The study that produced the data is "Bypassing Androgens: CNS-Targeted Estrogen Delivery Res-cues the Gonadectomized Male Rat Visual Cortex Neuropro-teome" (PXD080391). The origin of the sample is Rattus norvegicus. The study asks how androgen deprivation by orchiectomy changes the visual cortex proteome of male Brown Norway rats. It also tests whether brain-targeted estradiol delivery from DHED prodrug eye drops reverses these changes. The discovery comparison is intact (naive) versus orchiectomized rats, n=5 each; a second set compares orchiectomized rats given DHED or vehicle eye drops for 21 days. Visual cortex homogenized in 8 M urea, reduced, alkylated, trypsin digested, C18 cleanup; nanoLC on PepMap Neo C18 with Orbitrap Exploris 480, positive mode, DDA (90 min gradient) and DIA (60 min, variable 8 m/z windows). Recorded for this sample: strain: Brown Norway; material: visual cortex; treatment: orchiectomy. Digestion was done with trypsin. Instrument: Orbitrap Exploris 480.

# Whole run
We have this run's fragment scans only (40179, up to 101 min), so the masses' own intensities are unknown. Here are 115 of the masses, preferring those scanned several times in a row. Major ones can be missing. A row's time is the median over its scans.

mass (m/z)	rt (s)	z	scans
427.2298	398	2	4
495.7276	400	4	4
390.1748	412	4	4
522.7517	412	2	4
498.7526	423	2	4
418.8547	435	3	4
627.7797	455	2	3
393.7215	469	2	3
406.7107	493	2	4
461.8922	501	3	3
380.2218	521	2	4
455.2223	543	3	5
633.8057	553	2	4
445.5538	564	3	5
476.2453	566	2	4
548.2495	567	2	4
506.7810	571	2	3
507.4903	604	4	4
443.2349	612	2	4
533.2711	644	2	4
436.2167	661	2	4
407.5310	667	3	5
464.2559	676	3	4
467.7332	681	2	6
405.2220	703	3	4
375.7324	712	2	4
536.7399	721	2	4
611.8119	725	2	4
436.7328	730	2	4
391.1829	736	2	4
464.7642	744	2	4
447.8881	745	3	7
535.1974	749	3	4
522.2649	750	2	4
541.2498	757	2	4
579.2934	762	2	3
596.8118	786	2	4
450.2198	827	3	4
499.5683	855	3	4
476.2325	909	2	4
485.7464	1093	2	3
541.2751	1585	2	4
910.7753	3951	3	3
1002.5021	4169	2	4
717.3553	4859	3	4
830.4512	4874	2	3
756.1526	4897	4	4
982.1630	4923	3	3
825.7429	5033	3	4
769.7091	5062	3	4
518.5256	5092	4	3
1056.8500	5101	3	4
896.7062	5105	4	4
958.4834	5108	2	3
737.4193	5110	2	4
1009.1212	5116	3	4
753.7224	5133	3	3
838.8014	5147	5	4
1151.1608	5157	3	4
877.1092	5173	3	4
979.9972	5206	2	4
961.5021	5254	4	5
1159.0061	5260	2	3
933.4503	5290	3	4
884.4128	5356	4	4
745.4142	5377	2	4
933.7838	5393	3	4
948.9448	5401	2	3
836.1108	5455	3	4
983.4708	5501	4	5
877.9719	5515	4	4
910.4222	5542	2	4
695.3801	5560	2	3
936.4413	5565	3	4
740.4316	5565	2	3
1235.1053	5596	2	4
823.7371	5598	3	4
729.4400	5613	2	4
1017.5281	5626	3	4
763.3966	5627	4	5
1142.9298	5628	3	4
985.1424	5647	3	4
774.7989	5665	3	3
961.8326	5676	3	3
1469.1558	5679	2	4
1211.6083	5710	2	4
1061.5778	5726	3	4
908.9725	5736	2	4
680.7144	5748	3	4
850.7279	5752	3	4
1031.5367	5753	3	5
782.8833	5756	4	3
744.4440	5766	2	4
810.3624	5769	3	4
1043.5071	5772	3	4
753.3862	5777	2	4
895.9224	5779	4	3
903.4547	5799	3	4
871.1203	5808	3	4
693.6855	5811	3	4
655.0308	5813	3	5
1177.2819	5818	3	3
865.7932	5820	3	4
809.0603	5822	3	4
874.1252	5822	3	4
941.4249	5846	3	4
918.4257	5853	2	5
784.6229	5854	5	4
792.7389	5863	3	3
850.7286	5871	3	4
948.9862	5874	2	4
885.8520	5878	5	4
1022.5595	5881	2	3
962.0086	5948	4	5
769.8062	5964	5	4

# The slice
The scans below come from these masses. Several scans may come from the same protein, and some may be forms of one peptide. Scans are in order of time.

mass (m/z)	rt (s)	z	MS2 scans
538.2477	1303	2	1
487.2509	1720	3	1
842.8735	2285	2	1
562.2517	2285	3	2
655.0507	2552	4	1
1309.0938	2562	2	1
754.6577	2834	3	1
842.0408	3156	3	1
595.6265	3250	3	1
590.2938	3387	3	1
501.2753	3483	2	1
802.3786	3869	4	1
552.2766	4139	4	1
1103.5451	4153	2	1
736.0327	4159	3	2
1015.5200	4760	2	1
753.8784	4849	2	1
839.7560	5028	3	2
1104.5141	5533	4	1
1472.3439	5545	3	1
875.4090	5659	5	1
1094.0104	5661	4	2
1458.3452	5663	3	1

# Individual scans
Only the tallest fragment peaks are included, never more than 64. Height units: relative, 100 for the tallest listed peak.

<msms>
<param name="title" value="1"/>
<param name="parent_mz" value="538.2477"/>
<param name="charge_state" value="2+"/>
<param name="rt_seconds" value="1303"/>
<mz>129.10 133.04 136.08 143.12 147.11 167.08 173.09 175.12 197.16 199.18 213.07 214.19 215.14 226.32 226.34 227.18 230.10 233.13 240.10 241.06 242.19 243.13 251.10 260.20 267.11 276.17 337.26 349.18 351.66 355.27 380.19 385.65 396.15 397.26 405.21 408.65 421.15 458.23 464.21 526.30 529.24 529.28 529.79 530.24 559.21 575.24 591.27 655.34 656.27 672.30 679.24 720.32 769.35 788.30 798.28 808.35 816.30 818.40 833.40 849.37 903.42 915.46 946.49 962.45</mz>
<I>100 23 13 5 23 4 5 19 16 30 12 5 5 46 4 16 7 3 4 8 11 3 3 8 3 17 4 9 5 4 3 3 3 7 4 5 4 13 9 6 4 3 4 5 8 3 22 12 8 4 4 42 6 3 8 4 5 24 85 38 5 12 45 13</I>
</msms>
Sequences that fit:
1. C[Carbamidomethyl]PYEEHIK - 99%
Protein: Albumin (Alb, P02770)
Peak identities:
| m/z | ion |
|---|---|
| 129.10 | y1-H2O |
| 133.04 | a1 |
| 136.08 | Imm-Y |
| 147.11 | y1 |
| 230.10 | a2 |
| 260.20 | y2 |
| 380.19 | int. EHI |
| 396.15 | int. EEH |
| 397.26 | y3 |
| 408.65 | b6++ |
| 421.15 | b3 |
| 458.23 | y7++ |
| 526.30 | y4 |
| 529.24 | parent-H2O++ |
| 559.21 | int. YEEH |
| 655.34 | y5 |
| 656.27 | int. PYEEH |
| 679.24 | b5 |
| 769.35 | int. PYEEHI |
| 788.30 | a6 |
| 798.28 | b6-H2O |
| 816.30 | b6 |
| 818.40 | y6 |
| 915.46 | y7 |
Likely interfering peptide: KLLEGEETR, 2+, precursor 537.79. Ions: y1 175.12, b2 242.19, y2 276.17, b3 355.27, y3 405.21, y5 591.27, y6 720.32, y7 833.40, y8 946.49

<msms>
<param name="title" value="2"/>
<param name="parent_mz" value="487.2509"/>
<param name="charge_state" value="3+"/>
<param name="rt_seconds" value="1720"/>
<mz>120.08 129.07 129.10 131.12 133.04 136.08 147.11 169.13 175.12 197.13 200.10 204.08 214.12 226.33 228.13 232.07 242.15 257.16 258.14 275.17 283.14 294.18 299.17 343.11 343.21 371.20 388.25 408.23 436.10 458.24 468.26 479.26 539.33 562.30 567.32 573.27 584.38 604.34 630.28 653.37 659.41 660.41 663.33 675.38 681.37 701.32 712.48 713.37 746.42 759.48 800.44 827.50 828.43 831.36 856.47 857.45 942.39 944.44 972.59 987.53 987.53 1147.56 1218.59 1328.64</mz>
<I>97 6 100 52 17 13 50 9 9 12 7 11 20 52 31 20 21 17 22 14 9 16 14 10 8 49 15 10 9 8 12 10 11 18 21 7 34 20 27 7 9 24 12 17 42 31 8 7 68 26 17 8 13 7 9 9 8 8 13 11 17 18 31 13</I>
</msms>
Sequences that fit:
1. LQAC[Carbamidomethyl]C[Carbamidomethyl]DKPVLQK - 99%
Protein: Albumin (Alb, P02770)
Peak identities:
| m/z | ion |
|---|---|
| 129.10 | y1-H2O |
| 133.04 | Imm-C(cam) |
| 147.11 | y1 |
| 242.15 | b2 |
| 257.16 | y2-H2O |
| 258.14 | y2-NH3 |
| 275.17 | y2 |
| 388.25 | y3 |
| 584.38 | y5 |
| 712.48 | y6 |
| 827.50 | y7 |
| 987.53 | y8 |
| 1147.56 | y9 |
| 1218.59 | y10 |
| 1328.64 | y11-H2O |
Likely interfering peptide: VQAINVSSR, 2+, precursor 487.27. Ions: y1 175.12, b2 228.13, b3 299.17, y5 562.30, y6 675.38, y7 746.42

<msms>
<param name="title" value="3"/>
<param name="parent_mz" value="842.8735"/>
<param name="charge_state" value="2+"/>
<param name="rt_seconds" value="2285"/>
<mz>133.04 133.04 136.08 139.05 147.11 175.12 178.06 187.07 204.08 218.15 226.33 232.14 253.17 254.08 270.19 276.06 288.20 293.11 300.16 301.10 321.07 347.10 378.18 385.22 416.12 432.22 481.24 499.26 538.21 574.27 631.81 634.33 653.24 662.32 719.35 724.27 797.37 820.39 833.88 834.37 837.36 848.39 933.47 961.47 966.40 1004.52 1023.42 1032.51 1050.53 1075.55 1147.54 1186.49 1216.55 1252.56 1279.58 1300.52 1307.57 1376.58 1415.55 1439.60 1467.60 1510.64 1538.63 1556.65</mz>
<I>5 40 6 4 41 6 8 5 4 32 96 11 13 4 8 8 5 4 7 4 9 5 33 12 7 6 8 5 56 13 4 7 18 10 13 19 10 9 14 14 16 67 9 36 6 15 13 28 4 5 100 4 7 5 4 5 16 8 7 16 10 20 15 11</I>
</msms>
Sequences that fit:
1. LRDNYGELADC[Carbamidomethyl]C[Carbamidomethyl]AK - 99%
Protein: Albumin (Alb, P02770)
Peak identities:
| m/z | ion |
|---|---|
| 133.04 | Imm-C(cam) |
| 136.08 | Imm-Y |
| 147.11 | y1 |
| 187.07 | int. GE |
| 218.15 | y2 |
| 253.17 | b2-NH3 |
| 270.19 | b2 |
| 276.06 | int. DC[Carbamidomethyl] |
| 300.16 | int. GEL |
| 321.07 | int. C[Carbamidomethyl]C[Carbamidomethyl] |
| 347.10 | int. ADC[Carbamidomethyl] |
| 378.18 | y3 |
| 385.22 | b3 |
| 481.24 | b8++ |
| 499.26 | b4 |
| 538.21 | y4 |
| 574.27 | b10++ |
| 634.33 | a5 |
| 653.24 | y5 |
| 662.32 | b5 |
| 719.35 | b6 |
| 724.27 | y6 |
| 820.39 | a7 |
| 833.88 | parent-H2O++ |
| 834.37 | parent-NH3++ |
| 837.36 | y7 |
| 848.39 | b7 |
| 933.47 | a8 |
| 961.47 | b8 |
| 966.40 | y8 |
| 1004.52 | a9 |
| 1023.42 | y9 |
| 1032.51 | b9 |
| 1147.54 | b10 |
| 1186.49 | y10 |
| 1279.58 | a11 |
| 1300.52 | y11 |
| 1307.57 | b11 |
| 1415.55 | y12 |
| 1439.60 | a12 |
| 1467.60 | b12 |
| 1510.64 | a13 |
| 1538.63 | b13 |

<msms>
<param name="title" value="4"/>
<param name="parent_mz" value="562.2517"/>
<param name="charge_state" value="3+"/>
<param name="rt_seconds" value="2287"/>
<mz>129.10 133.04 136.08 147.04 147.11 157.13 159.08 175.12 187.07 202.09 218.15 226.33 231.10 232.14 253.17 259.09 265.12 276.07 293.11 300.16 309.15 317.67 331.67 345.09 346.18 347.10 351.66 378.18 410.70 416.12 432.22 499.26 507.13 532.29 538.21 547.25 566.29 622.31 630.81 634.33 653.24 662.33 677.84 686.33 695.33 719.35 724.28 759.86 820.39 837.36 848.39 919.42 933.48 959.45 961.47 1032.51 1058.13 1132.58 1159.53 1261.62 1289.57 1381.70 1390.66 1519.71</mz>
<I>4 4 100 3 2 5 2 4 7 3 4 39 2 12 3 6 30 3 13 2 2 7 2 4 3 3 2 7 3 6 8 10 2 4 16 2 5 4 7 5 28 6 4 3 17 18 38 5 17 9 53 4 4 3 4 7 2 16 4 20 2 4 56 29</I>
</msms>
Same neutral mass as scan 3, at another charge and at about the same time. Shared peaks include that scan's b9, y1, y2, y3, y4, y5, y6 and y7.
Sequences that fit:
1. LRDNYGELADC[Carbamidomethyl]C[Carbamidomethyl]AK - 99%
Protein: Albumin (Alb, P02770)
Peak identities:
| m/z | ion |
|---|---|
| 129.10 | y1-H2O |
| 133.04 | Imm-C(cam) |
| 136.08 | Imm-Y |
| 147.11 | y1 |
| 159.08 | int. GE-CO |
| 187.07 | int. GE |
| 218.15 | y2 |
| 253.17 | b2-NH3 |
| 276.07 | int. DC[Carbamidomethyl] |
| 300.16 | int. GEL |
| 331.67 | b5++ |
| 347.10 | int. ADC[Carbamidomethyl] |
| 351.66 | b6-NH3++ |
| 378.18 | y3 |
| 499.26 | b4 |
| 507.13 | int. ADC[Carbamidomethyl]C[Carbamidomethyl] |
| 538.21 | y4 |
| 634.33 | a5 |
| 653.24 | y5 |
| 662.33 | b5 |
| 719.35 | b6 |
| 724.28 | y6 |
| 820.39 | a7 |
| 837.36 | y7 |
| 848.39 | b7 |
| 933.48 | a8 |
| 961.47 | b8 |
| 1032.51 | b9 |
| 1289.57 | b11-H2O |

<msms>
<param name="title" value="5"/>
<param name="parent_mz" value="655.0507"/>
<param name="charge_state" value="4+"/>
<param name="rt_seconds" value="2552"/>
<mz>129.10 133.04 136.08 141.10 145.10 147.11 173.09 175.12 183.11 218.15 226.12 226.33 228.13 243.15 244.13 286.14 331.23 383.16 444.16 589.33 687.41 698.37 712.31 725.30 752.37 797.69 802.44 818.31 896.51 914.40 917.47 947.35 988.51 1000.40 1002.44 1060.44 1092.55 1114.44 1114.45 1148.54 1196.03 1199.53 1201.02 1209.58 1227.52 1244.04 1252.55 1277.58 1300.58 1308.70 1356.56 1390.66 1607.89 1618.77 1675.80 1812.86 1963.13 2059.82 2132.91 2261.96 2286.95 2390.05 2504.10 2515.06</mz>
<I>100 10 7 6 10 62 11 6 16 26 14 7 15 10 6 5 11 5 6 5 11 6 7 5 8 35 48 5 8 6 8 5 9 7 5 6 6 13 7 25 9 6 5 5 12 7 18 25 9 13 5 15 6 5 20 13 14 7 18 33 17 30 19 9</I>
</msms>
Sequences that fit:
1. INKEC[Carbamidomethyl]C[Carbamidomethyl]HGDLLEC[Carbamidomethyl]ADDRAELAK - 99%
Protein: Albumin (Alb, P02770)
Peak identities:
| m/z | ion |
|---|---|
| 129.10 | y1-H2O |
| 133.04 | Imm-C(cam) |
| 147.11 | y1 |
| 218.15 | y2 |
| 228.13 | b2 |
| 243.15 | int. NK |
| 286.14 | int. GDL |
| 331.23 | y3 |
| 687.41 | y6 |
| 752.37 | y13++ |
| 802.44 | y7 |
| 917.47 | y8 |
| 988.51 | y9 |
| 1114.44 | b9 |
| 1148.54 | y10 |
| 1199.53 | a10 |
| 1227.52 | b10 |
| 1244.04 | y21-NH3++ |
| 1252.55 | y21++ |
| 1277.58 | y11 |
| 1390.66 | y12 |
| 1618.77 | y14 |
| 1675.80 | y15 |
| 1812.86 | y16 |
| 2132.91 | y18 |
| 2261.96 | y19 |
| 2286.95 | b19 |
| 2390.05 | y20 |
| 2504.10 | y21 |

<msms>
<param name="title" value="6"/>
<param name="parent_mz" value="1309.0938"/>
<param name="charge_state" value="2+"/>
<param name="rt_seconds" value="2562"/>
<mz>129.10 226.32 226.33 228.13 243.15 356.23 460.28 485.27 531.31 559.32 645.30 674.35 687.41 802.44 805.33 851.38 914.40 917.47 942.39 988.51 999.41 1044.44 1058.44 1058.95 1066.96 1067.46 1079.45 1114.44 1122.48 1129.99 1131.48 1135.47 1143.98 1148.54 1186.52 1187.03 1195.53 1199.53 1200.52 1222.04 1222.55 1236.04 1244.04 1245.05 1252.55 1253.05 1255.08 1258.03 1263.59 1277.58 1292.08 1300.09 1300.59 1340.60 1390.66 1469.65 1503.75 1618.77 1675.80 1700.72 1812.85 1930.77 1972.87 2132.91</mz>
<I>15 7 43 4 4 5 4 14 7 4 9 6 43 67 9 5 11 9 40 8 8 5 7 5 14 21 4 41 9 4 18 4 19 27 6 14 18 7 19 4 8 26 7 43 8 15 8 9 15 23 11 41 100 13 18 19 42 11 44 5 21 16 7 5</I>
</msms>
Same neutral mass as scan 5, in a different charge state and at about the same time. The peaks in common include that scan's y10, y11, y12, y14, y15, y16, y18 and y21++.
Sequences that fit:
1. INKEC[Carbamidomethyl]C[Carbamidomethyl]HGDLLEC[Carbamidomethyl]ADDRAELAK - 99%
Protein: Albumin (Alb, P02770)
Peak identities:
| m/z | ion |
|---|---|
| 129.10 | y1-H2O |
| 228.13 | b2 |
| 243.15 | int. NK |
| 356.23 | b3 |
| 460.28 | y4 |
| 485.27 | b4 |
| 531.31 | y5 |
| 645.30 | b5 |
| 687.41 | y6 |
| 802.44 | y7 |
| 805.33 | b6 |
| 914.40 | a7 |
| 917.47 | y8 |
| 942.39 | b7 |
| 988.51 | y9 |
| 999.41 | b8 |
| 1066.96 | y18++ |
| 1067.46 | y18++ isotope |
| 1114.44 | b9 |
| 1122.48 | y19-H2O++ |
| 1131.48 | y19++ |
| 1135.47 | b19-NH3++ |
| 1143.98 | b19++ |
| 1148.54 | y10 |
| 1186.52 | y20-H2O++ |
| 1187.03 | y20-NH3++ |
| 1195.53 | y20++ |
| 1200.52 | b20++ |
| 1236.04 | b21++ |
| 1244.04 | y21-NH3++ |
| 1252.55 | y21++ |
| 1253.05 | y21++ isotope |
| 1277.58 | y11 |
| 1300.09 | parent-H2O++ |
| 1300.59 | parent-NH3++ |
| 1340.60 | b11 |
| 1390.66 | y12 |
| 1469.65 | b12 |
| 1503.75 | y13 |
| 1618.77 | y14 |
| 1675.80 | y15 |
| 1700.72 | b14 |
| 1812.85 | y16 |
| 1930.77 | b16 |
| 1972.87 | y17 |
| 2132.91 | y18 |

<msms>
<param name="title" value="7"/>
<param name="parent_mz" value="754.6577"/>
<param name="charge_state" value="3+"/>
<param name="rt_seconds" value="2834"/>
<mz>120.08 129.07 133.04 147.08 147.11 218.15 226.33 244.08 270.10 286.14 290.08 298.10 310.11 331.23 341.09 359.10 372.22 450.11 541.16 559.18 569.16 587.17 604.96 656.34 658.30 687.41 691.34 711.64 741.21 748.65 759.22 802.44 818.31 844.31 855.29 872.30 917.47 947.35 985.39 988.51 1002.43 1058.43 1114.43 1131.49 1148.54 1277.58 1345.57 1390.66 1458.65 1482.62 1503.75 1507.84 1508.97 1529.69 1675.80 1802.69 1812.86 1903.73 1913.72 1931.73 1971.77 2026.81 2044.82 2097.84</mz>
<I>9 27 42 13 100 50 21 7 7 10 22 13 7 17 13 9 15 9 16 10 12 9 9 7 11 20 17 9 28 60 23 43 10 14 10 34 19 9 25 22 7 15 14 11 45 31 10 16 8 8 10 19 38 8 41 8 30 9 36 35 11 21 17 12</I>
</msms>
Compared with scan 6, the neutral mass is about 355.22 Da lighter. Shared peaks include that scan's y8, y9, y10, y11, y12, y13, y15 and y16. Shifted by that mass: scan 6's b5 to 290.08 (b2 here), b6 to 450.11 (b3 here), b7 to 587.17 (b4 here), b9 to 759.22 (b6 here), b11 to 985.39 (b8 here).
Sequences that fit:
1. EC[Carbamidomethyl]C[Carbamidomethyl]HGDLLEC[Carbamidomethyl]ADDRAELAK - 99%
Protein: Albumin (Alb, P02770)
Peak identities:
| m/z | ion |
|---|---|
| 133.04 | Imm-C(cam) |
| 147.11 | y1 |
| 218.15 | y2 |
| 270.10 | int. C[Carbamidomethyl]H-CO |
| 286.14 | int. GDL |
| 290.08 | b2 |
| 298.10 | int. C[Carbamidomethyl]H |
| 310.11 | int. HGD |
| 331.23 | y3 |
| 450.11 | b3 |
| 559.18 | a4 |
| 569.16 | b4-H2O |
| 587.17 | b4 |
| 604.96 | y16+++ |
| 658.30 | y17+++ |
| 687.41 | y6 |
| 711.64 | y18+++ |
| 741.21 | b6-H2O |
| 748.65 | parent-H2O+++ |
| 759.22 | b6 |
| 802.44 | y7 |
| 844.31 | a7 |
| 872.30 | b7 |
| 917.47 | y8 |
| 985.39 | b8 |
| 988.51 | y9 |
| 1058.43 | b18++ |
| 1114.43 | b9 |
| 1131.49 | parent++ |
| 1148.54 | y10 |
| 1277.58 | y11 |
| 1390.66 | y12 |
| 1503.75 | y13 |
| 1675.80 | y15 |
| 1802.69 | b15 |
| 1812.86 | y16 |
| 1903.73 | a16 |
| 1913.72 | b16-H2O |
| 1931.73 | b16 |
| 2026.81 | b17-H2O |
| 2044.82 | b17 |
| 2097.84 | b18-H2O |

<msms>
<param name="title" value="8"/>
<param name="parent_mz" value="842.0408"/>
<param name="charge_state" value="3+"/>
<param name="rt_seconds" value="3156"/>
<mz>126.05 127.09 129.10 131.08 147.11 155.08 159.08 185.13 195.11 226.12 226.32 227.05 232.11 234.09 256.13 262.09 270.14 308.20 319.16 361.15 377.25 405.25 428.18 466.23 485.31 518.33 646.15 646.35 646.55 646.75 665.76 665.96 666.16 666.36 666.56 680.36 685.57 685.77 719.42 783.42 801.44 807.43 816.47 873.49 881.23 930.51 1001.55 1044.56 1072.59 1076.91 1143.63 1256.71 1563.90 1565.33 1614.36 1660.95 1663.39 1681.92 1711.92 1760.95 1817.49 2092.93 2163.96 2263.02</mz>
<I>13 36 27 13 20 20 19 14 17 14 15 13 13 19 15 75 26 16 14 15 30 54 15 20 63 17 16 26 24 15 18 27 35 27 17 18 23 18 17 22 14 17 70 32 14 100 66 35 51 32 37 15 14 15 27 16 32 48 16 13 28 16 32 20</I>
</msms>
Sequences that fit:
1. TC[Carbamidomethyl]VADENAENC[Carbamidomethyl]DKSIHTLFGDK - 90%
Protein: Albumin (Alb, P02770)
Peak identities:
| m/z | ion |
|---|---|
| 129.10 | y1-H2O |
| 147.11 | y1 |
| 234.09 | a2 |
| 262.09 | b2 |
| 319.16 | y3 |
| 361.15 | b3 |
| 466.23 | y4 |
| 680.36 | y6 |
| 2092.93 | y18 |
| 2163.96 | y19 |
| 2263.02 | y20 |

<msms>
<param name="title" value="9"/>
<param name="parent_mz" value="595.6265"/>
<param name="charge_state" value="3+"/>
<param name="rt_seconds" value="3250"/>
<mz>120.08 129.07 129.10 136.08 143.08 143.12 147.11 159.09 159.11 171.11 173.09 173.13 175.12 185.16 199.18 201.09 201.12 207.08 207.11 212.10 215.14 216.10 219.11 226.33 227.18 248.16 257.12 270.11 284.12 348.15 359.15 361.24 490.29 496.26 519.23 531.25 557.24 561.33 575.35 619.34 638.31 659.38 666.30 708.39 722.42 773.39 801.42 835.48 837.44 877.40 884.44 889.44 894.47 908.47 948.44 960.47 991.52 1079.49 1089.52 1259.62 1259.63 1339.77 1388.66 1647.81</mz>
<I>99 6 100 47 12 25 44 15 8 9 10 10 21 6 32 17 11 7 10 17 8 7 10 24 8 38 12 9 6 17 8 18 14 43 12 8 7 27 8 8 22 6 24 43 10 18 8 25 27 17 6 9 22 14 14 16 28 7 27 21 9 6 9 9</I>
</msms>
Sequences that fit:
1. M[Oxidation]SQRFPNAEFAEITK - 99%
Protein: Albumin (Alb, P02770)
Peak identities:
| m/z | ion |
|---|---|
| 120.08 | Imm-F |
| 129.10 | y1-H2O |
| 147.11 | y1 |
| 207.08 | a2 |
| 248.16 | y2 |
| 348.15 | int. AEF |
| 361.24 | y3 |
| 490.29 | y4 |
| 519.23 | b4 |
| 561.33 | y5 |
| 638.31 | a5 |
| 666.30 | b5 |
| 708.39 | y6 |
| 837.44 | y7 |
| 877.40 | b7 |
| 884.44 | b8-CH4SO |
| 908.47 | y8 |
| 948.44 | b8 |
Likely interfering peptide: ILDSVGIEADDERLNK, 3+, precursor 596.31. Ions: b2 227.18, y5 659.38, y7 889.44, y8 960.47, y9 1089.52, y11 1259.62

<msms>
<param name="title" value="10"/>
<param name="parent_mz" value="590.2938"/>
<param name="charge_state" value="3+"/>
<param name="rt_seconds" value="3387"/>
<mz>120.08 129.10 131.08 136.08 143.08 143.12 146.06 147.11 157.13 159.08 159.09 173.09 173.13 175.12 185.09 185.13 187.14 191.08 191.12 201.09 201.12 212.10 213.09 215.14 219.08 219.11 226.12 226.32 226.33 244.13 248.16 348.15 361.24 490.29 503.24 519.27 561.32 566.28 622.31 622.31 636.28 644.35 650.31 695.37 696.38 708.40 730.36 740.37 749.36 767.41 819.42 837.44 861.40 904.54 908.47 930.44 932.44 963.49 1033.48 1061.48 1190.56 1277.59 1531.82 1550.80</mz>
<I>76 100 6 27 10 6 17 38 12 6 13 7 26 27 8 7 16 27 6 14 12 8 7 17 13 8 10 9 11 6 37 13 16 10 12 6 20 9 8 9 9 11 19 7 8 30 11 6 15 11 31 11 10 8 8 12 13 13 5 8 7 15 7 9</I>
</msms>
Compared with scan 9, the neutral mass is about 16.00 Da lighter. Shared peaks include scan 9's y1, y2, y3, y4, y5, y7 and y8. Moved by the same mass: scan 9's b4 to 503.24, b5 to 650.31, b7 to 861.40, b8 to 932.44.
Sequences that fit:
1. MSQRFPNAEFAEITK - 99%
Protein: Albumin (Alb, P02770)
Peak identities:
| m/z | ion |
|---|---|
| 120.08 | Imm-F |
| 129.10 | y1-H2O |
| 147.11 | y1 |
| 173.09 | int. AE-CO |
| 187.14 | int. IT-CO |
| 191.08 | a2 |
| 191.12 | int. FA-CO |
| 201.09 | int. AE |
| 212.10 | int. PN |
| 215.14 | int. IT |
| 219.08 | b2 |
| 219.11 | int. FA |
| 248.16 | y2 |
| 348.15 | int. AEF |
| 361.24 | y3 |
| 490.29 | y4 |
| 503.24 | b4 |
| 519.27 | int. SQRF |
| 561.32 | y5 |
| 622.31 | a5 |
| 650.31 | b5 |
| 819.42 | y14++ |
| 837.44 | y7 |
| 861.40 | b7 |
| 908.47 | y8 |
| 932.44 | b8 |
| 1033.48 | a9 |
| 1061.48 | b9 |
| 1550.80 | y13 |

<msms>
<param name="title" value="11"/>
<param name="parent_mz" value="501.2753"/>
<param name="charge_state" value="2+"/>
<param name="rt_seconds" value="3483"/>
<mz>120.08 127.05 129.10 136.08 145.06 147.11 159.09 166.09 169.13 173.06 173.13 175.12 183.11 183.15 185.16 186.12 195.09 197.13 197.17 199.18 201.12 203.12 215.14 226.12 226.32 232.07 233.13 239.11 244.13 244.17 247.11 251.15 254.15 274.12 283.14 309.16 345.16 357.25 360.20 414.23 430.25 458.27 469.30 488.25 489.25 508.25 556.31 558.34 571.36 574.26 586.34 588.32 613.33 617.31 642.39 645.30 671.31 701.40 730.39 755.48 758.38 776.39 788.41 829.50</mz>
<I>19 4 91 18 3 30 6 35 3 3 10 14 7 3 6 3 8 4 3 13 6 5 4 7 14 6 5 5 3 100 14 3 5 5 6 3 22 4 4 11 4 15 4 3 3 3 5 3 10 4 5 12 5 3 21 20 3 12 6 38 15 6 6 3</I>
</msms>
Sequences that fit:
1. GDKLC[Carbamidomethyl]AIPK - 99%
Protein: Albumin (Alb, P02770)
Peak identities:
| m/z | ion |
|---|---|
| 129.10 | y1-H2O |
| 145.06 | a2 |
| 147.11 | y1 |
| 173.06 | b2 |
| 244.17 | y2 |
| 283.14 | b3-H2O |
| 345.16 | int. LC[Carbamidomethyl]A |
| 357.25 | y3 |
| 414.23 | b4 |
| 574.26 | b5 |
| 588.32 | y5 |
| 617.31 | a6 |
| 645.30 | b6 |
| 701.40 | y6 |
| 730.39 | a7 |
| 758.38 | b7 |
| 829.50 | y7 |

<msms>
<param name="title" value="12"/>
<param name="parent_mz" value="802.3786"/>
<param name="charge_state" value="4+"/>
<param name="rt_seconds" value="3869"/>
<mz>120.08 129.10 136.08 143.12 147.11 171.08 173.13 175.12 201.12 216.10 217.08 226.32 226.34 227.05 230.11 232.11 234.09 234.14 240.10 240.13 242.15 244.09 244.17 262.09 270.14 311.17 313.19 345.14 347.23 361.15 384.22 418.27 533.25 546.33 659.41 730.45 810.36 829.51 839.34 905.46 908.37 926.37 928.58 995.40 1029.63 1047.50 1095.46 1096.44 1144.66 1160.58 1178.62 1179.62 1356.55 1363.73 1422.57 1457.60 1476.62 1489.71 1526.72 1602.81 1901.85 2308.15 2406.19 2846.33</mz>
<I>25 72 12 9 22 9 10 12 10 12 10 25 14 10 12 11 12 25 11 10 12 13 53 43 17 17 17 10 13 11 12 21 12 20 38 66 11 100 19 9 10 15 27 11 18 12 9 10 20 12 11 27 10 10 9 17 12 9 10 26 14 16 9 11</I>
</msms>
Compared with scan 8, this peptide measures about 682.38 Da heavier. The peaks in common include that scan's b2, b3 and y1. Moved by the same mass: that scan's y19 to 2846.33 (y25 here).
Sequences that fit:
1. TC[Carbamidomethyl]VADENAENC[Carbamidomethyl]DKSIHTLFGDKLC[Carbamidomethyl]AIPK - 60%
Protein: Albumin (Alb, P02770), if the peptide is right
Peak identities:
| m/z | ion |
|---|---|
| 120.08 | Imm-F |
| 129.10 | y1-H2O |
| 147.11 | y1 |
| 234.09 | a2 |
| 244.17 | y2 |
| 262.09 | b2 |
| 361.15 | b3 |
| 2846.33 | y25 |
Likely interfering peptide: QQNSHGGFSSTQDTVVALQALSK, 3+, precursor 801.74. Ions: y2 234.14, y3 347.23, y4 418.27, y5 546.33, y6 659.41, y7 730.45, y8 829.51, y9 928.58, y10 1029.63, y11 1144.66

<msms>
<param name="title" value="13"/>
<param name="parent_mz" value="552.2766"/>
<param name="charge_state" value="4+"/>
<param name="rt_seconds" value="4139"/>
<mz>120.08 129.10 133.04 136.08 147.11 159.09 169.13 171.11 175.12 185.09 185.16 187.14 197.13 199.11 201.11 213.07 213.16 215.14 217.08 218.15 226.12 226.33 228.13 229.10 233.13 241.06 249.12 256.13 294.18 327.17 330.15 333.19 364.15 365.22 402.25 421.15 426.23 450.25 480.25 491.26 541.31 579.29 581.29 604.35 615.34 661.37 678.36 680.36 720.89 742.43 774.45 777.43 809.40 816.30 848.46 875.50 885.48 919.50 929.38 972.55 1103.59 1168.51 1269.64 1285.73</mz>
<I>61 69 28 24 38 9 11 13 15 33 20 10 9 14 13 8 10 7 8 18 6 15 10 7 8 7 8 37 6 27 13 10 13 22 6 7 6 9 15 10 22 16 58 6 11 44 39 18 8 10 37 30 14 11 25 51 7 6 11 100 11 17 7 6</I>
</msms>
Against scan 1, the neutral mass is about 1130.60 Da heavier. Shared peaks include scan 1's b3, b6 and y1.
Sequences that fit:
1. C[Carbamidomethyl]PYEEHIKLVQEVTDFAK - 99%
Protein: Albumin (Alb, P02770)
Peak identities:
| m/z | ion |
|---|---|
| 120.08 | Imm-F |
| 129.10 | y1-H2O |
| 133.04 | a1 |
| 136.08 | Imm-Y |
| 147.11 | y1 |
| 218.15 | y2 |
| 364.15 | int. TDF |
| 365.22 | y3 |
| 421.15 | b3 |
| 480.25 | y4 |
| 581.29 | y5 |
| 680.36 | y6 |
| 809.40 | y7 |
| 816.30 | b6 |
| 929.38 | b7 |
| 1269.64 | b10 |

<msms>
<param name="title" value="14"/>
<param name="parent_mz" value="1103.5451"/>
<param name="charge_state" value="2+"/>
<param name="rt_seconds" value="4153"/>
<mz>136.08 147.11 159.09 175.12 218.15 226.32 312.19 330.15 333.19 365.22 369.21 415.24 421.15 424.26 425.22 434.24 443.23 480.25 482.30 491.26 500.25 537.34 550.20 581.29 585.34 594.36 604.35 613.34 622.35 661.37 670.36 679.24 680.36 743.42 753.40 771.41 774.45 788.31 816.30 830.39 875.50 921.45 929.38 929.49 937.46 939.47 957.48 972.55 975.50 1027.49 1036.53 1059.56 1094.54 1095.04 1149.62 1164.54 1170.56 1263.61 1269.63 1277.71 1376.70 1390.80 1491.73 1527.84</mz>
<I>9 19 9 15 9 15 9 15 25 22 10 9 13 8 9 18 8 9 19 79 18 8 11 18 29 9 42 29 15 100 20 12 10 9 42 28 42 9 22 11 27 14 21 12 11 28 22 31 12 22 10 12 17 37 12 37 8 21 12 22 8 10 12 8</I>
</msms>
Same neutral mass as scan 13, in a different charge state and at about the same time. Shared peaks include that scan's b7, b10, y1, y2, y3, y4, y5 and y6.
Sequences that fit:
1. C[Carbamidomethyl]PYEEHIKLVQEVTDFAK - 99%
Protein: Albumin (Alb, P02770)
Peak identities:
| m/z | ion |
|---|---|
| 136.08 | Imm-Y |
| 147.11 | y1 |
| 218.15 | y2 |
| 365.22 | y3 |
| 421.15 | b3 |
| 480.25 | y4 |
| 550.20 | b4 |
| 581.29 | y5 |
| 679.24 | b5 |
| 680.36 | y6 |
| 788.31 | a6 |
| 816.30 | b6 |
| 921.45 | b15++ |
| 929.38 | b7 |
| 937.46 | y8 |
| 1036.53 | y9 |
| 1094.54 | parent-H2O++ |
| 1095.04 | parent-NH3++ |
| 1149.62 | y10 |
| 1170.56 | b9 |
| 1269.63 | b10 |
| 1277.71 | y11 |
| 1390.80 | y12 |

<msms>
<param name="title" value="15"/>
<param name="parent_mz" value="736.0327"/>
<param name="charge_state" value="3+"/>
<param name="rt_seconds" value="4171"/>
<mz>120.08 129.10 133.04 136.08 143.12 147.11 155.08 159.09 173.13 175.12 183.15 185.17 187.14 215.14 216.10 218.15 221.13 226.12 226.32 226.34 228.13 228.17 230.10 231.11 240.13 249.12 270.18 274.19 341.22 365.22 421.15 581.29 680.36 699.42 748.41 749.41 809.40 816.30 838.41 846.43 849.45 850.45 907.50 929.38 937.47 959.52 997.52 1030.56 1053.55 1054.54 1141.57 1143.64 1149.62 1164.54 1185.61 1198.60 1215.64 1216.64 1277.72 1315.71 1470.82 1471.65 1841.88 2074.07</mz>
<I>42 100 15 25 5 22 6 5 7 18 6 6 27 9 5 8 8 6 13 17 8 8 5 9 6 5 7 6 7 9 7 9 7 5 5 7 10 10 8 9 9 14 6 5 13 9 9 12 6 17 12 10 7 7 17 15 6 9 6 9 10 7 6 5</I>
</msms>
The same neutral mass as scan 14, at another charge and at about the same time. Shared peaks include scan 14's y1, y2, y3, y5, y6, y8, y10 and y11.
Sequences that fit:
1. C[Carbamidomethyl]PYEEHIKLVQEVTDFAK - 99%
Protein: Albumin (Alb, P02770)
Peak identities:
| m/z | ion |
|---|---|
| 120.08 | Imm-F |
| 129.10 | y1-H2O |
| 133.04 | a1 |
| 136.08 | Imm-Y |
| 147.11 | y1 |
| 218.15 | y2 |
| 230.10 | a2 |
| 341.22 | int. LVQ |
| 365.22 | y3 |
| 421.15 | b3 |
| 581.29 | y5 |
| 680.36 | y6 |
| 809.40 | y7 |
| 816.30 | b6 |
| 929.38 | b7 |
| 937.47 | y8 |
| 1149.62 | y10 |
| 1277.72 | y11 |
| 1841.88 | b15 |

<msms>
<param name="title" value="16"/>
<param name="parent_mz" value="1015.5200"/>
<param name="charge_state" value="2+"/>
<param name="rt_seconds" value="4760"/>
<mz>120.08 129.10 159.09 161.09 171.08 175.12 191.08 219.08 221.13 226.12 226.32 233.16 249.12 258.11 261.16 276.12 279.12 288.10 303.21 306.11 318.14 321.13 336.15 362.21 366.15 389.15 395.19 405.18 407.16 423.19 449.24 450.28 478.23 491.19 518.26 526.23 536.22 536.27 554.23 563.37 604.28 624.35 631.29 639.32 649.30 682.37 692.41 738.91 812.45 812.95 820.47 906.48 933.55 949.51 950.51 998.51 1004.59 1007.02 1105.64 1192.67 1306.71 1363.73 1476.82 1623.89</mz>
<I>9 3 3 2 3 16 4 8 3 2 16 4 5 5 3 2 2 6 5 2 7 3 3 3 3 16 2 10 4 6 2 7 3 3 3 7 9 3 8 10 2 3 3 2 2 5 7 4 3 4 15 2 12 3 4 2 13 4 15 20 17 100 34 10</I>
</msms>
Sequences that fit: no confident match

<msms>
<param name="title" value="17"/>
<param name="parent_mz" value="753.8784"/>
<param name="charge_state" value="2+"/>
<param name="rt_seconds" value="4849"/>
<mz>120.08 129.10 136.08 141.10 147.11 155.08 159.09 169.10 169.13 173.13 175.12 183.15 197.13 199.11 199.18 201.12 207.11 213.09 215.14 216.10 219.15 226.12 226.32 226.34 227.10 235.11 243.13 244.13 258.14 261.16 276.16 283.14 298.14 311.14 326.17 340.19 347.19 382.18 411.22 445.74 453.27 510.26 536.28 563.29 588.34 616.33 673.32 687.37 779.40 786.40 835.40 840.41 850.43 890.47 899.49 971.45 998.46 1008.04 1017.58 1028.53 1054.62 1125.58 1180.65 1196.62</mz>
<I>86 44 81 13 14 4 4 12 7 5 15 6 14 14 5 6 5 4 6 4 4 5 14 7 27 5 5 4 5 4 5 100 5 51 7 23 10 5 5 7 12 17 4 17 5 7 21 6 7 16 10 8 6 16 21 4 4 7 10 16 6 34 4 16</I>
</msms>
Sequences that fit:
1. FYAPELLYYAEK - 99%
Protein: Albumin (Alb, P02770)
Peak identities:
| m/z | ion |
|---|---|
| 120.08 | Imm-F |
| 129.10 | y1-H2O |
| 136.08 | Imm-Y |
| 141.10 | int. AP-CO |
| 147.11 | y1 |
| 169.10 | int. AP |
| 199.11 | int. PE-CO |
| 207.11 | int. YA-CO |
| 215.14 | int. EL-CO |
| 227.10 | int. PE |
| 235.11 | int. YA |
| 243.13 | int. EL |
| 258.14 | y2-H2O |
| 276.16 | y2 |
| 283.14 | a2 |
| 298.14 | int. APE |
| 311.14 | b2 |
| 340.19 | int. PEL |
| 347.19 | y3 |
| 382.18 | b3 |
| 411.22 | int. APEL |
| 453.27 | int. PELL |
| 510.26 | y4 |
| 563.29 | y9++ |
| 616.33 | int. PELLY |
| 673.32 | y5 |
| 779.40 | int. PELLYY |
| 786.40 | y6 |
| 899.49 | y7 |
| 1028.53 | y8 |
| 1125.58 | y9 |
| 1196.62 | y10 |

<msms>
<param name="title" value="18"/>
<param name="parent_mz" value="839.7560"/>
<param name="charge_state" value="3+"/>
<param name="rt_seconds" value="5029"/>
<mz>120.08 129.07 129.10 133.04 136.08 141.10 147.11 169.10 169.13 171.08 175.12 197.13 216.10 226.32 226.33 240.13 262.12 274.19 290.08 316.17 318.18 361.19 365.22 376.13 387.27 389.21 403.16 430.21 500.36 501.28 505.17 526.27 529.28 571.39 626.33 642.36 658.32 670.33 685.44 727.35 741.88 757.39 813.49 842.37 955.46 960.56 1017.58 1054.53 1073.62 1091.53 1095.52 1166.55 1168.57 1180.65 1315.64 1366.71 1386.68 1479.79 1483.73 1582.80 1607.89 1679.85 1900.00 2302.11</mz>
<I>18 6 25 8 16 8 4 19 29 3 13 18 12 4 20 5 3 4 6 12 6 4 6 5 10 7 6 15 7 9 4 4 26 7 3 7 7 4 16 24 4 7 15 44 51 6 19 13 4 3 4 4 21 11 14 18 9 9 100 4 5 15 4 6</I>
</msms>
Sequences that fit:
1. TNC[Carbamidomethyl]ELYEKLGEYGFQNAILVR - 99%
Protein: a variant or close relative of Albumin (Alb, P02770)
Peak identities:
| m/z | ion |
|---|---|
| 120.08 | Imm-F |
| 133.04 | Imm-C(cam) |
| 136.08 | Imm-Y |
| 175.12 | y1 |
| 216.10 | b2 |
| 274.19 | y2 |
| 376.13 | b3 |
| 387.27 | y3 |
| 403.16 | int. C[Carbamidomethyl]EL |
| 500.36 | y4 |
| 505.17 | b4 |
| 571.39 | y5 |
| 685.44 | y6 |
| 813.49 | y7 |
| 960.56 | y8 |
| 1017.58 | y9 |
| 1180.65 | y10 |
| 1366.71 | y12 |
| 1479.79 | y13 |
| 1607.89 | y14 |
| 1900.00 | y16 |

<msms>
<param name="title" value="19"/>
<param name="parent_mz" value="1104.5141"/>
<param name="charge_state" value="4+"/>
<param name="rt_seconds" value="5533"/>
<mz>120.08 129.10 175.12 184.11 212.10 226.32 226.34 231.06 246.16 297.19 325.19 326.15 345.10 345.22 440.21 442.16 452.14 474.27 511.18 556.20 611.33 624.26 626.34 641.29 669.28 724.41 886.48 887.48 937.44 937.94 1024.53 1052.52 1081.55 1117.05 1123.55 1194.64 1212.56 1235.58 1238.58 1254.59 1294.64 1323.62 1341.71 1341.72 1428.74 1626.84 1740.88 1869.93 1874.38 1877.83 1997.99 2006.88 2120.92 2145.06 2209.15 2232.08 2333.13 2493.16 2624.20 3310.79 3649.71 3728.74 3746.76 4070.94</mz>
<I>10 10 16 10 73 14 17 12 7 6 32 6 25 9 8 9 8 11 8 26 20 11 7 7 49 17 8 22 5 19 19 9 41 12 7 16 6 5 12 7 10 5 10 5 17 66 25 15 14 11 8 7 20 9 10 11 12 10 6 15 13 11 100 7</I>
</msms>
Sequences that fit:
1. DDNPNLPPFQRPEAEAMC[Carbamidomethyl]TSFQENPTSFLGHYLHEVAR - 99%
Protein: Albumin (Alb, P02770)
Peak identities:
| m/z | ion |
|---|---|
| 120.08 | Imm-F |
| 175.12 | y1 |
| 184.11 | int. NP-CO |
| 212.10 | int. NP |
| 231.06 | b2 |
| 246.16 | y2 |
| 325.19 | int. PNL |
| 326.15 | int. NPN |
| 345.10 | b3 |
| 345.22 | y3 |
| 442.16 | b4 |
| 474.27 | y4 |
| 556.20 | b5 |
| 611.33 | y5 |
| 626.34 | int. PPFQR |
| 641.29 | a6 |
| 669.28 | b6 |
| 724.41 | y6 |
| 887.48 | y7 |
| 1024.53 | y8 |
| 1081.55 | y9 |
| 1194.64 | y10 |
| 1238.58 | y21-NH3++ |
| 1341.71 | y11 |
| 1428.74 | y12 |
| 1626.84 | y14 |
| 1740.88 | y15 |
| 1869.93 | y16 |
| 1997.99 | y17 |
| 2145.06 | y18 |
| 2232.08 | y19 |
| 2333.13 | y20 |
| 2493.16 | y21 |
| 2624.20 | y22 |
| 3649.71 | y31 |
| 3728.74 | y32-H2O |
| 3746.76 | y32 |
| 4070.94 | y35 |

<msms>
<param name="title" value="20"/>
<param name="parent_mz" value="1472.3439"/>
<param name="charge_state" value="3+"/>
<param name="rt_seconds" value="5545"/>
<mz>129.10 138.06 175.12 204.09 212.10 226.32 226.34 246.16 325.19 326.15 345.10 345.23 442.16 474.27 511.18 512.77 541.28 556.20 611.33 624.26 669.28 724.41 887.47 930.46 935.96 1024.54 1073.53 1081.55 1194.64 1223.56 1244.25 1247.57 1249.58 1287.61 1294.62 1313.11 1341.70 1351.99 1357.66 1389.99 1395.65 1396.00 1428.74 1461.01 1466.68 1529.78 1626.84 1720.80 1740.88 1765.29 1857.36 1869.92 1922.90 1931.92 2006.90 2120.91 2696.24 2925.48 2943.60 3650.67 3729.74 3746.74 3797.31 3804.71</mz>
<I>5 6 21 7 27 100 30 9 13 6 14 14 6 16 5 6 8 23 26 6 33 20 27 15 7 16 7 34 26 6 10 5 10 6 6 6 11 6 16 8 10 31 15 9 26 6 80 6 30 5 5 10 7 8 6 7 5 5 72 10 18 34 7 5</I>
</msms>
Same neutral mass as scan 19, at another charge and at about the same time. The peaks in common include scan 19's y9, y10, y11, y12, y14, y15, y16 and y32.
Sequences that fit:
1. DDNPNLPPFQRPEAEAMC[Carbamidomethyl]TSFQENPTSFLGHYLHEVAR - 99%
Protein: Albumin (Alb, P02770)
Peak identities:
| m/z | ion |
|---|---|
| 175.12 | y1 |
| 212.10 | int. NP |
| 246.16 | y2 |
| 325.19 | int. PNL |
| 326.15 | int. NPN |
| 345.10 | b3 |
| 345.23 | y3 |
| 442.16 | b4 |
| 474.27 | y4 |
| 512.77 | y8++ |
| 541.28 | y9++ |
| 556.20 | b5 |
| 611.33 | y5 |
| 669.28 | b6 |
| 724.41 | y6 |
| 887.47 | y7 |
| 1024.54 | y8 |
| 1081.55 | y9 |
| 1194.64 | y10 |
| 1294.62 | b11 |
| 1341.70 | y11 |
| 1357.66 | y35+++ |
| 1395.65 | y36+++ |
| 1396.00 | y36+++ isotope |
| 1428.74 | y12 |
| 1466.68 | parent-NH3+++ |
| 1529.78 | y13 |
| 1626.84 | y14 |
| 1720.80 | b15 |
| 1740.88 | y15 |
| 1869.92 | y16 |
| 3729.74 | y32-NH3 |
| 3746.74 | y32 |
| 3804.71 | b33 |

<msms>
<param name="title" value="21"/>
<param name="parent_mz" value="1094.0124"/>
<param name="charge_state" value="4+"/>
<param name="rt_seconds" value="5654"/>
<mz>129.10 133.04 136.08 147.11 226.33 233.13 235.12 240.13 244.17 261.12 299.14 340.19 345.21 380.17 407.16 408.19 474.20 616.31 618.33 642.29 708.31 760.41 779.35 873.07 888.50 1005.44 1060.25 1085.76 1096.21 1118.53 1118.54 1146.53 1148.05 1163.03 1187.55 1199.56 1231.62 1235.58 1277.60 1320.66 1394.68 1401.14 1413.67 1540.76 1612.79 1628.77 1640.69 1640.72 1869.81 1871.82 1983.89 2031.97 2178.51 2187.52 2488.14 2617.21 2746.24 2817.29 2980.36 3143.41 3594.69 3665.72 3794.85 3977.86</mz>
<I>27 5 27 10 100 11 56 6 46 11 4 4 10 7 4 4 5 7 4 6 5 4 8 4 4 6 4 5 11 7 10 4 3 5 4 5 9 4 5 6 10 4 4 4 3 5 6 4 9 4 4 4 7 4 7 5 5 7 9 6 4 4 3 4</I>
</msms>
Sequences that fit:
1. HPYFYAPELLYYAEKYNEVLTQC[Carbamidomethyl]C[Carbamidomethyl]TESDKAAC[Carbamidomethyl]LTPK - 99%
Protein: Albumin (Alb, P02770)
Peak identities:
| m/z | ion |
|---|---|
| 129.10 | y1-H2O |
| 133.04 | Imm-C(cam) |
| 136.08 | Imm-Y |
| 147.11 | y1 |
| 233.13 | int. PY-CO |
| 235.12 | b2 |
| 244.17 | y2 |
| 261.12 | int. PY |
| 340.19 | int. PEL |
| 345.21 | y3 |
| 380.17 | b3-H2O |
| 407.16 | int. YNE |
| 408.19 | int. PYF |
| 474.20 | int. YFY |
| 616.31 | b10++ |
| 618.33 | y5 |
| 642.29 | int. PYFYA |
| 708.31 | b5 |
| 760.41 | y7 |
| 779.35 | b6 |
| 888.50 | y8 |
| 1005.44 | b8 |
| 1118.53 | b9 |
| 1146.53 | b18++ |
| 1163.03 | y20++ |
| 1187.55 | b19-NH3++ |
| 1231.62 | b10 |
| 1320.66 | y12 |
| 1394.68 | b11 |
| 1628.77 | b13 |
| 1640.72 | y14 |
| 1869.81 | y16 |
| 2031.97 | b16-NH3 |
| 2488.14 | y21 |
| 3594.69 | y30 |
| 3665.72 | y31 |

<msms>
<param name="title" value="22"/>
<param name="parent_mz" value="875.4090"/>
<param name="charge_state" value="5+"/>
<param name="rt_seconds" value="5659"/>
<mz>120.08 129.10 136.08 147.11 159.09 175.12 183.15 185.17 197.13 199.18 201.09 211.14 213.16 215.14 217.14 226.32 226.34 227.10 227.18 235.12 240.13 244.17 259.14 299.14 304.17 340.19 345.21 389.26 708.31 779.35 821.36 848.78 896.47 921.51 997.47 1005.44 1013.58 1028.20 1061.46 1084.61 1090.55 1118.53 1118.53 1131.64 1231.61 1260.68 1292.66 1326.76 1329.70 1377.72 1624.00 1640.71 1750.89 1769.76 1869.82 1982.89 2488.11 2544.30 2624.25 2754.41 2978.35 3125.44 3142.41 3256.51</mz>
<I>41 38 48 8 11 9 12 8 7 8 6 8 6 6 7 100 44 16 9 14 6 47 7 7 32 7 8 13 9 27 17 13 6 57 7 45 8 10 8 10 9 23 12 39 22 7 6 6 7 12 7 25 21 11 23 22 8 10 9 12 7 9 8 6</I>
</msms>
Same neutral mass as scan 21, at another charge and at about the same time. Shared peaks include that scan's b9, b10, y1, y2, y3, y14, y16 and y21.
Sequences that fit:
1. HPYFYAPELLYYAEKYNEVLTQC[Carbamidomethyl]C[Carbamidomethyl]TESDKAAC[Carbamidomethyl]LTPK - 90%
Protein: Albumin (Alb, P02770)
Peak identities:
| m/z | ion |
|---|---|
| 120.08 | Imm-F |
| 129.10 | y1-H2O |
| 136.08 | Imm-Y |
| 147.11 | y1 |
| 235.12 | b2 |
| 244.17 | y2 |
| 340.19 | int. PEL |
| 345.21 | y3 |
| 708.31 | b5 |
| 779.35 | b6 |
| 1005.44 | b8 |
| 1090.55 | y10 |
| 1118.53 | b9 |
| 1231.61 | b10 |
| 1640.71 | y14 |
| 1869.82 | y16 |
| 1982.89 | y17 |
| 2488.11 | y21 |
| 3142.41 | y26 |

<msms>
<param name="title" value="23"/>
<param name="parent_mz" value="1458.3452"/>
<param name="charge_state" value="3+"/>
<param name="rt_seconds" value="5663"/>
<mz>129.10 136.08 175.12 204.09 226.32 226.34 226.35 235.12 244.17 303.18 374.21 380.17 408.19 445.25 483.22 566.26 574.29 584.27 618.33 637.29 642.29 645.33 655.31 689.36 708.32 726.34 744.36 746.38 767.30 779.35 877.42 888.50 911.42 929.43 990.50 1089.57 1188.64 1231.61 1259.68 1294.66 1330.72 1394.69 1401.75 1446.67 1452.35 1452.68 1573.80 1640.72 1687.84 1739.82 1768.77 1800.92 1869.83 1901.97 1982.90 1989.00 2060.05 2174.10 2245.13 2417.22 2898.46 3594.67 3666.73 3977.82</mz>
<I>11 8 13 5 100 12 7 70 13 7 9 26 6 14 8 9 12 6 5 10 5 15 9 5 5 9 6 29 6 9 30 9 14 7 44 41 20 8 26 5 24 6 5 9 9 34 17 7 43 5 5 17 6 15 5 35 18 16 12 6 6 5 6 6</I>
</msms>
Same neutral mass as scan 22, in a different charge state and at about the same time. Recurring here: scan 22's b2, b5, b6, b10, y2, y14, y16 and y17.
Sequences that fit:
1. HPYFYAPELLYYAEKYNEVLTQC[Carbamidomethyl]C[Carbamidomethyl]TESDKAAC[Carbamidomethyl]LTPK - 90%
Protein: Albumin (Alb, P02770)
Peak identities:
| m/z | ion |
|---|---|
| 129.10 | y1-H2O |
| 136.08 | Imm-Y |
| 235.12 | b2 |
| 244.17 | y2 |
| 380.17 | b3-H2O |
| 408.19 | int. PYF |
| 618.33 | y5 |
| 642.29 | int. PYFYA |
| 689.36 | y6 |
| 708.32 | b5 |
| 779.35 | b6 |
| 888.50 | y8 |
| 1231.61 | b10 |
| 1394.69 | b11 |
| 1452.35 | parent-H2O+++ |
| 1452.68 | parent-NH3+++ |
| 1640.72 | y14 |
| 1739.82 | b14-H2O |
| 1768.77 | y15 |
| 1869.83 | y16 |
| 1982.90 | y17 |
| 3594.67 | y30 |

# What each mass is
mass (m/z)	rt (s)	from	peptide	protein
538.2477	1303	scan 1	C[Carbamidomethyl]PYEEHIK	Alb
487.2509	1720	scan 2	LQAC[Carbamidomethyl]C[Carbamidomethyl]DKPVLQK	Alb
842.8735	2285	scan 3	LRDNYGELADC[Carbamidomethyl]C[Carbamidomethyl]AK	Alb
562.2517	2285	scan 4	LRDNYGELADC[Carbamidomethyl]C[Carbamidomethyl]AK	Alb
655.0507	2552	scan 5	INKEC[Carbamidomethyl]C[Carbamidomethyl]HGDLLEC[Carbamidomethyl]ADDRAELAK	Alb
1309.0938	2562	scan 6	INKEC[Carbamidomethyl]C[Carbamidomethyl]HGDLLEC[Carbamidomethyl]ADDRAELAK	Alb
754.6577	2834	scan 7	EC[Carbamidomethyl]C[Carbamidomethyl]HGDLLEC[Carbamidomethyl]ADDRAELAK	Alb
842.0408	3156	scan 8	TC[Carbamidomethyl]VADENAENC[Carbamidomethyl]DKSIHTLFGDK	Alb
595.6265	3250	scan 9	M[Oxidation]SQRFPNAEFAEITK	Alb
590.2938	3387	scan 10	MSQRFPNAEFAEITK	Alb
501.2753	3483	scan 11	GDKLC[Carbamidomethyl]AIPK	Alb
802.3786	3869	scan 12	TC[Carbamidomethyl]VADENAENC[Carbamidomethyl]DKSIHTLFGDKLC[Carbamidomethyl]AIPK (uncertain)	Alb, if the peptide is right
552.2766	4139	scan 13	C[Carbamidomethyl]PYEEHIKLVQEVTDFAK	Alb
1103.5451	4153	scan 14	C[Carbamidomethyl]PYEEHIKLVQEVTDFAK	Alb
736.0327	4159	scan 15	C[Carbamidomethyl]PYEEHIKLVQEVTDFAK	Alb
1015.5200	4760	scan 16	no label	-
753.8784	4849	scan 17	FYAPELLYYAEK	Alb
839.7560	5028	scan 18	TNC[Carbamidomethyl]ELYEKLGEYGFQNAILVR	a variant or close relative of Alb
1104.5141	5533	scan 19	DDNPNLPPFQRPEAEAMC[Carbamidomethyl]TSFQENPTSFLGHYLHEVAR	Alb
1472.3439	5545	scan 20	DDNPNLPPFQRPEAEAMC[Carbamidomethyl]TSFQENPTSFLGHYLHEVAR	Alb
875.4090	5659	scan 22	HPYFYAPELLYYAEKYNEVLTQC[Carbamidomethyl]C[Carbamidomethyl]TESDKAAC[Carbamidomethyl]LTPK	Alb
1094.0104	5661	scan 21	HPYFYAPELLYYAEKYNEVLTQC[Carbamidomethyl]C[Carbamidomethyl]TESDKAAC[Carbamidomethyl]LTPK	Alb
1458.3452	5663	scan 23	HPYFYAPELLYYAEKYNEVLTQC[Carbamidomethyl]C[Carbamidomethyl]TESDKAAC[Carbamidomethyl]LTPK	Alb

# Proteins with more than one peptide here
- Scans 1, 2, 3, 4, 5, 6, 7, 8, 9, 10, 11, 13, 14, 15, 17, 18, 19, 20, 21, 22 and 23: 13 peptides of Albumin (Alb, P02770) or of its close relatives. Scan 12 may belong here too.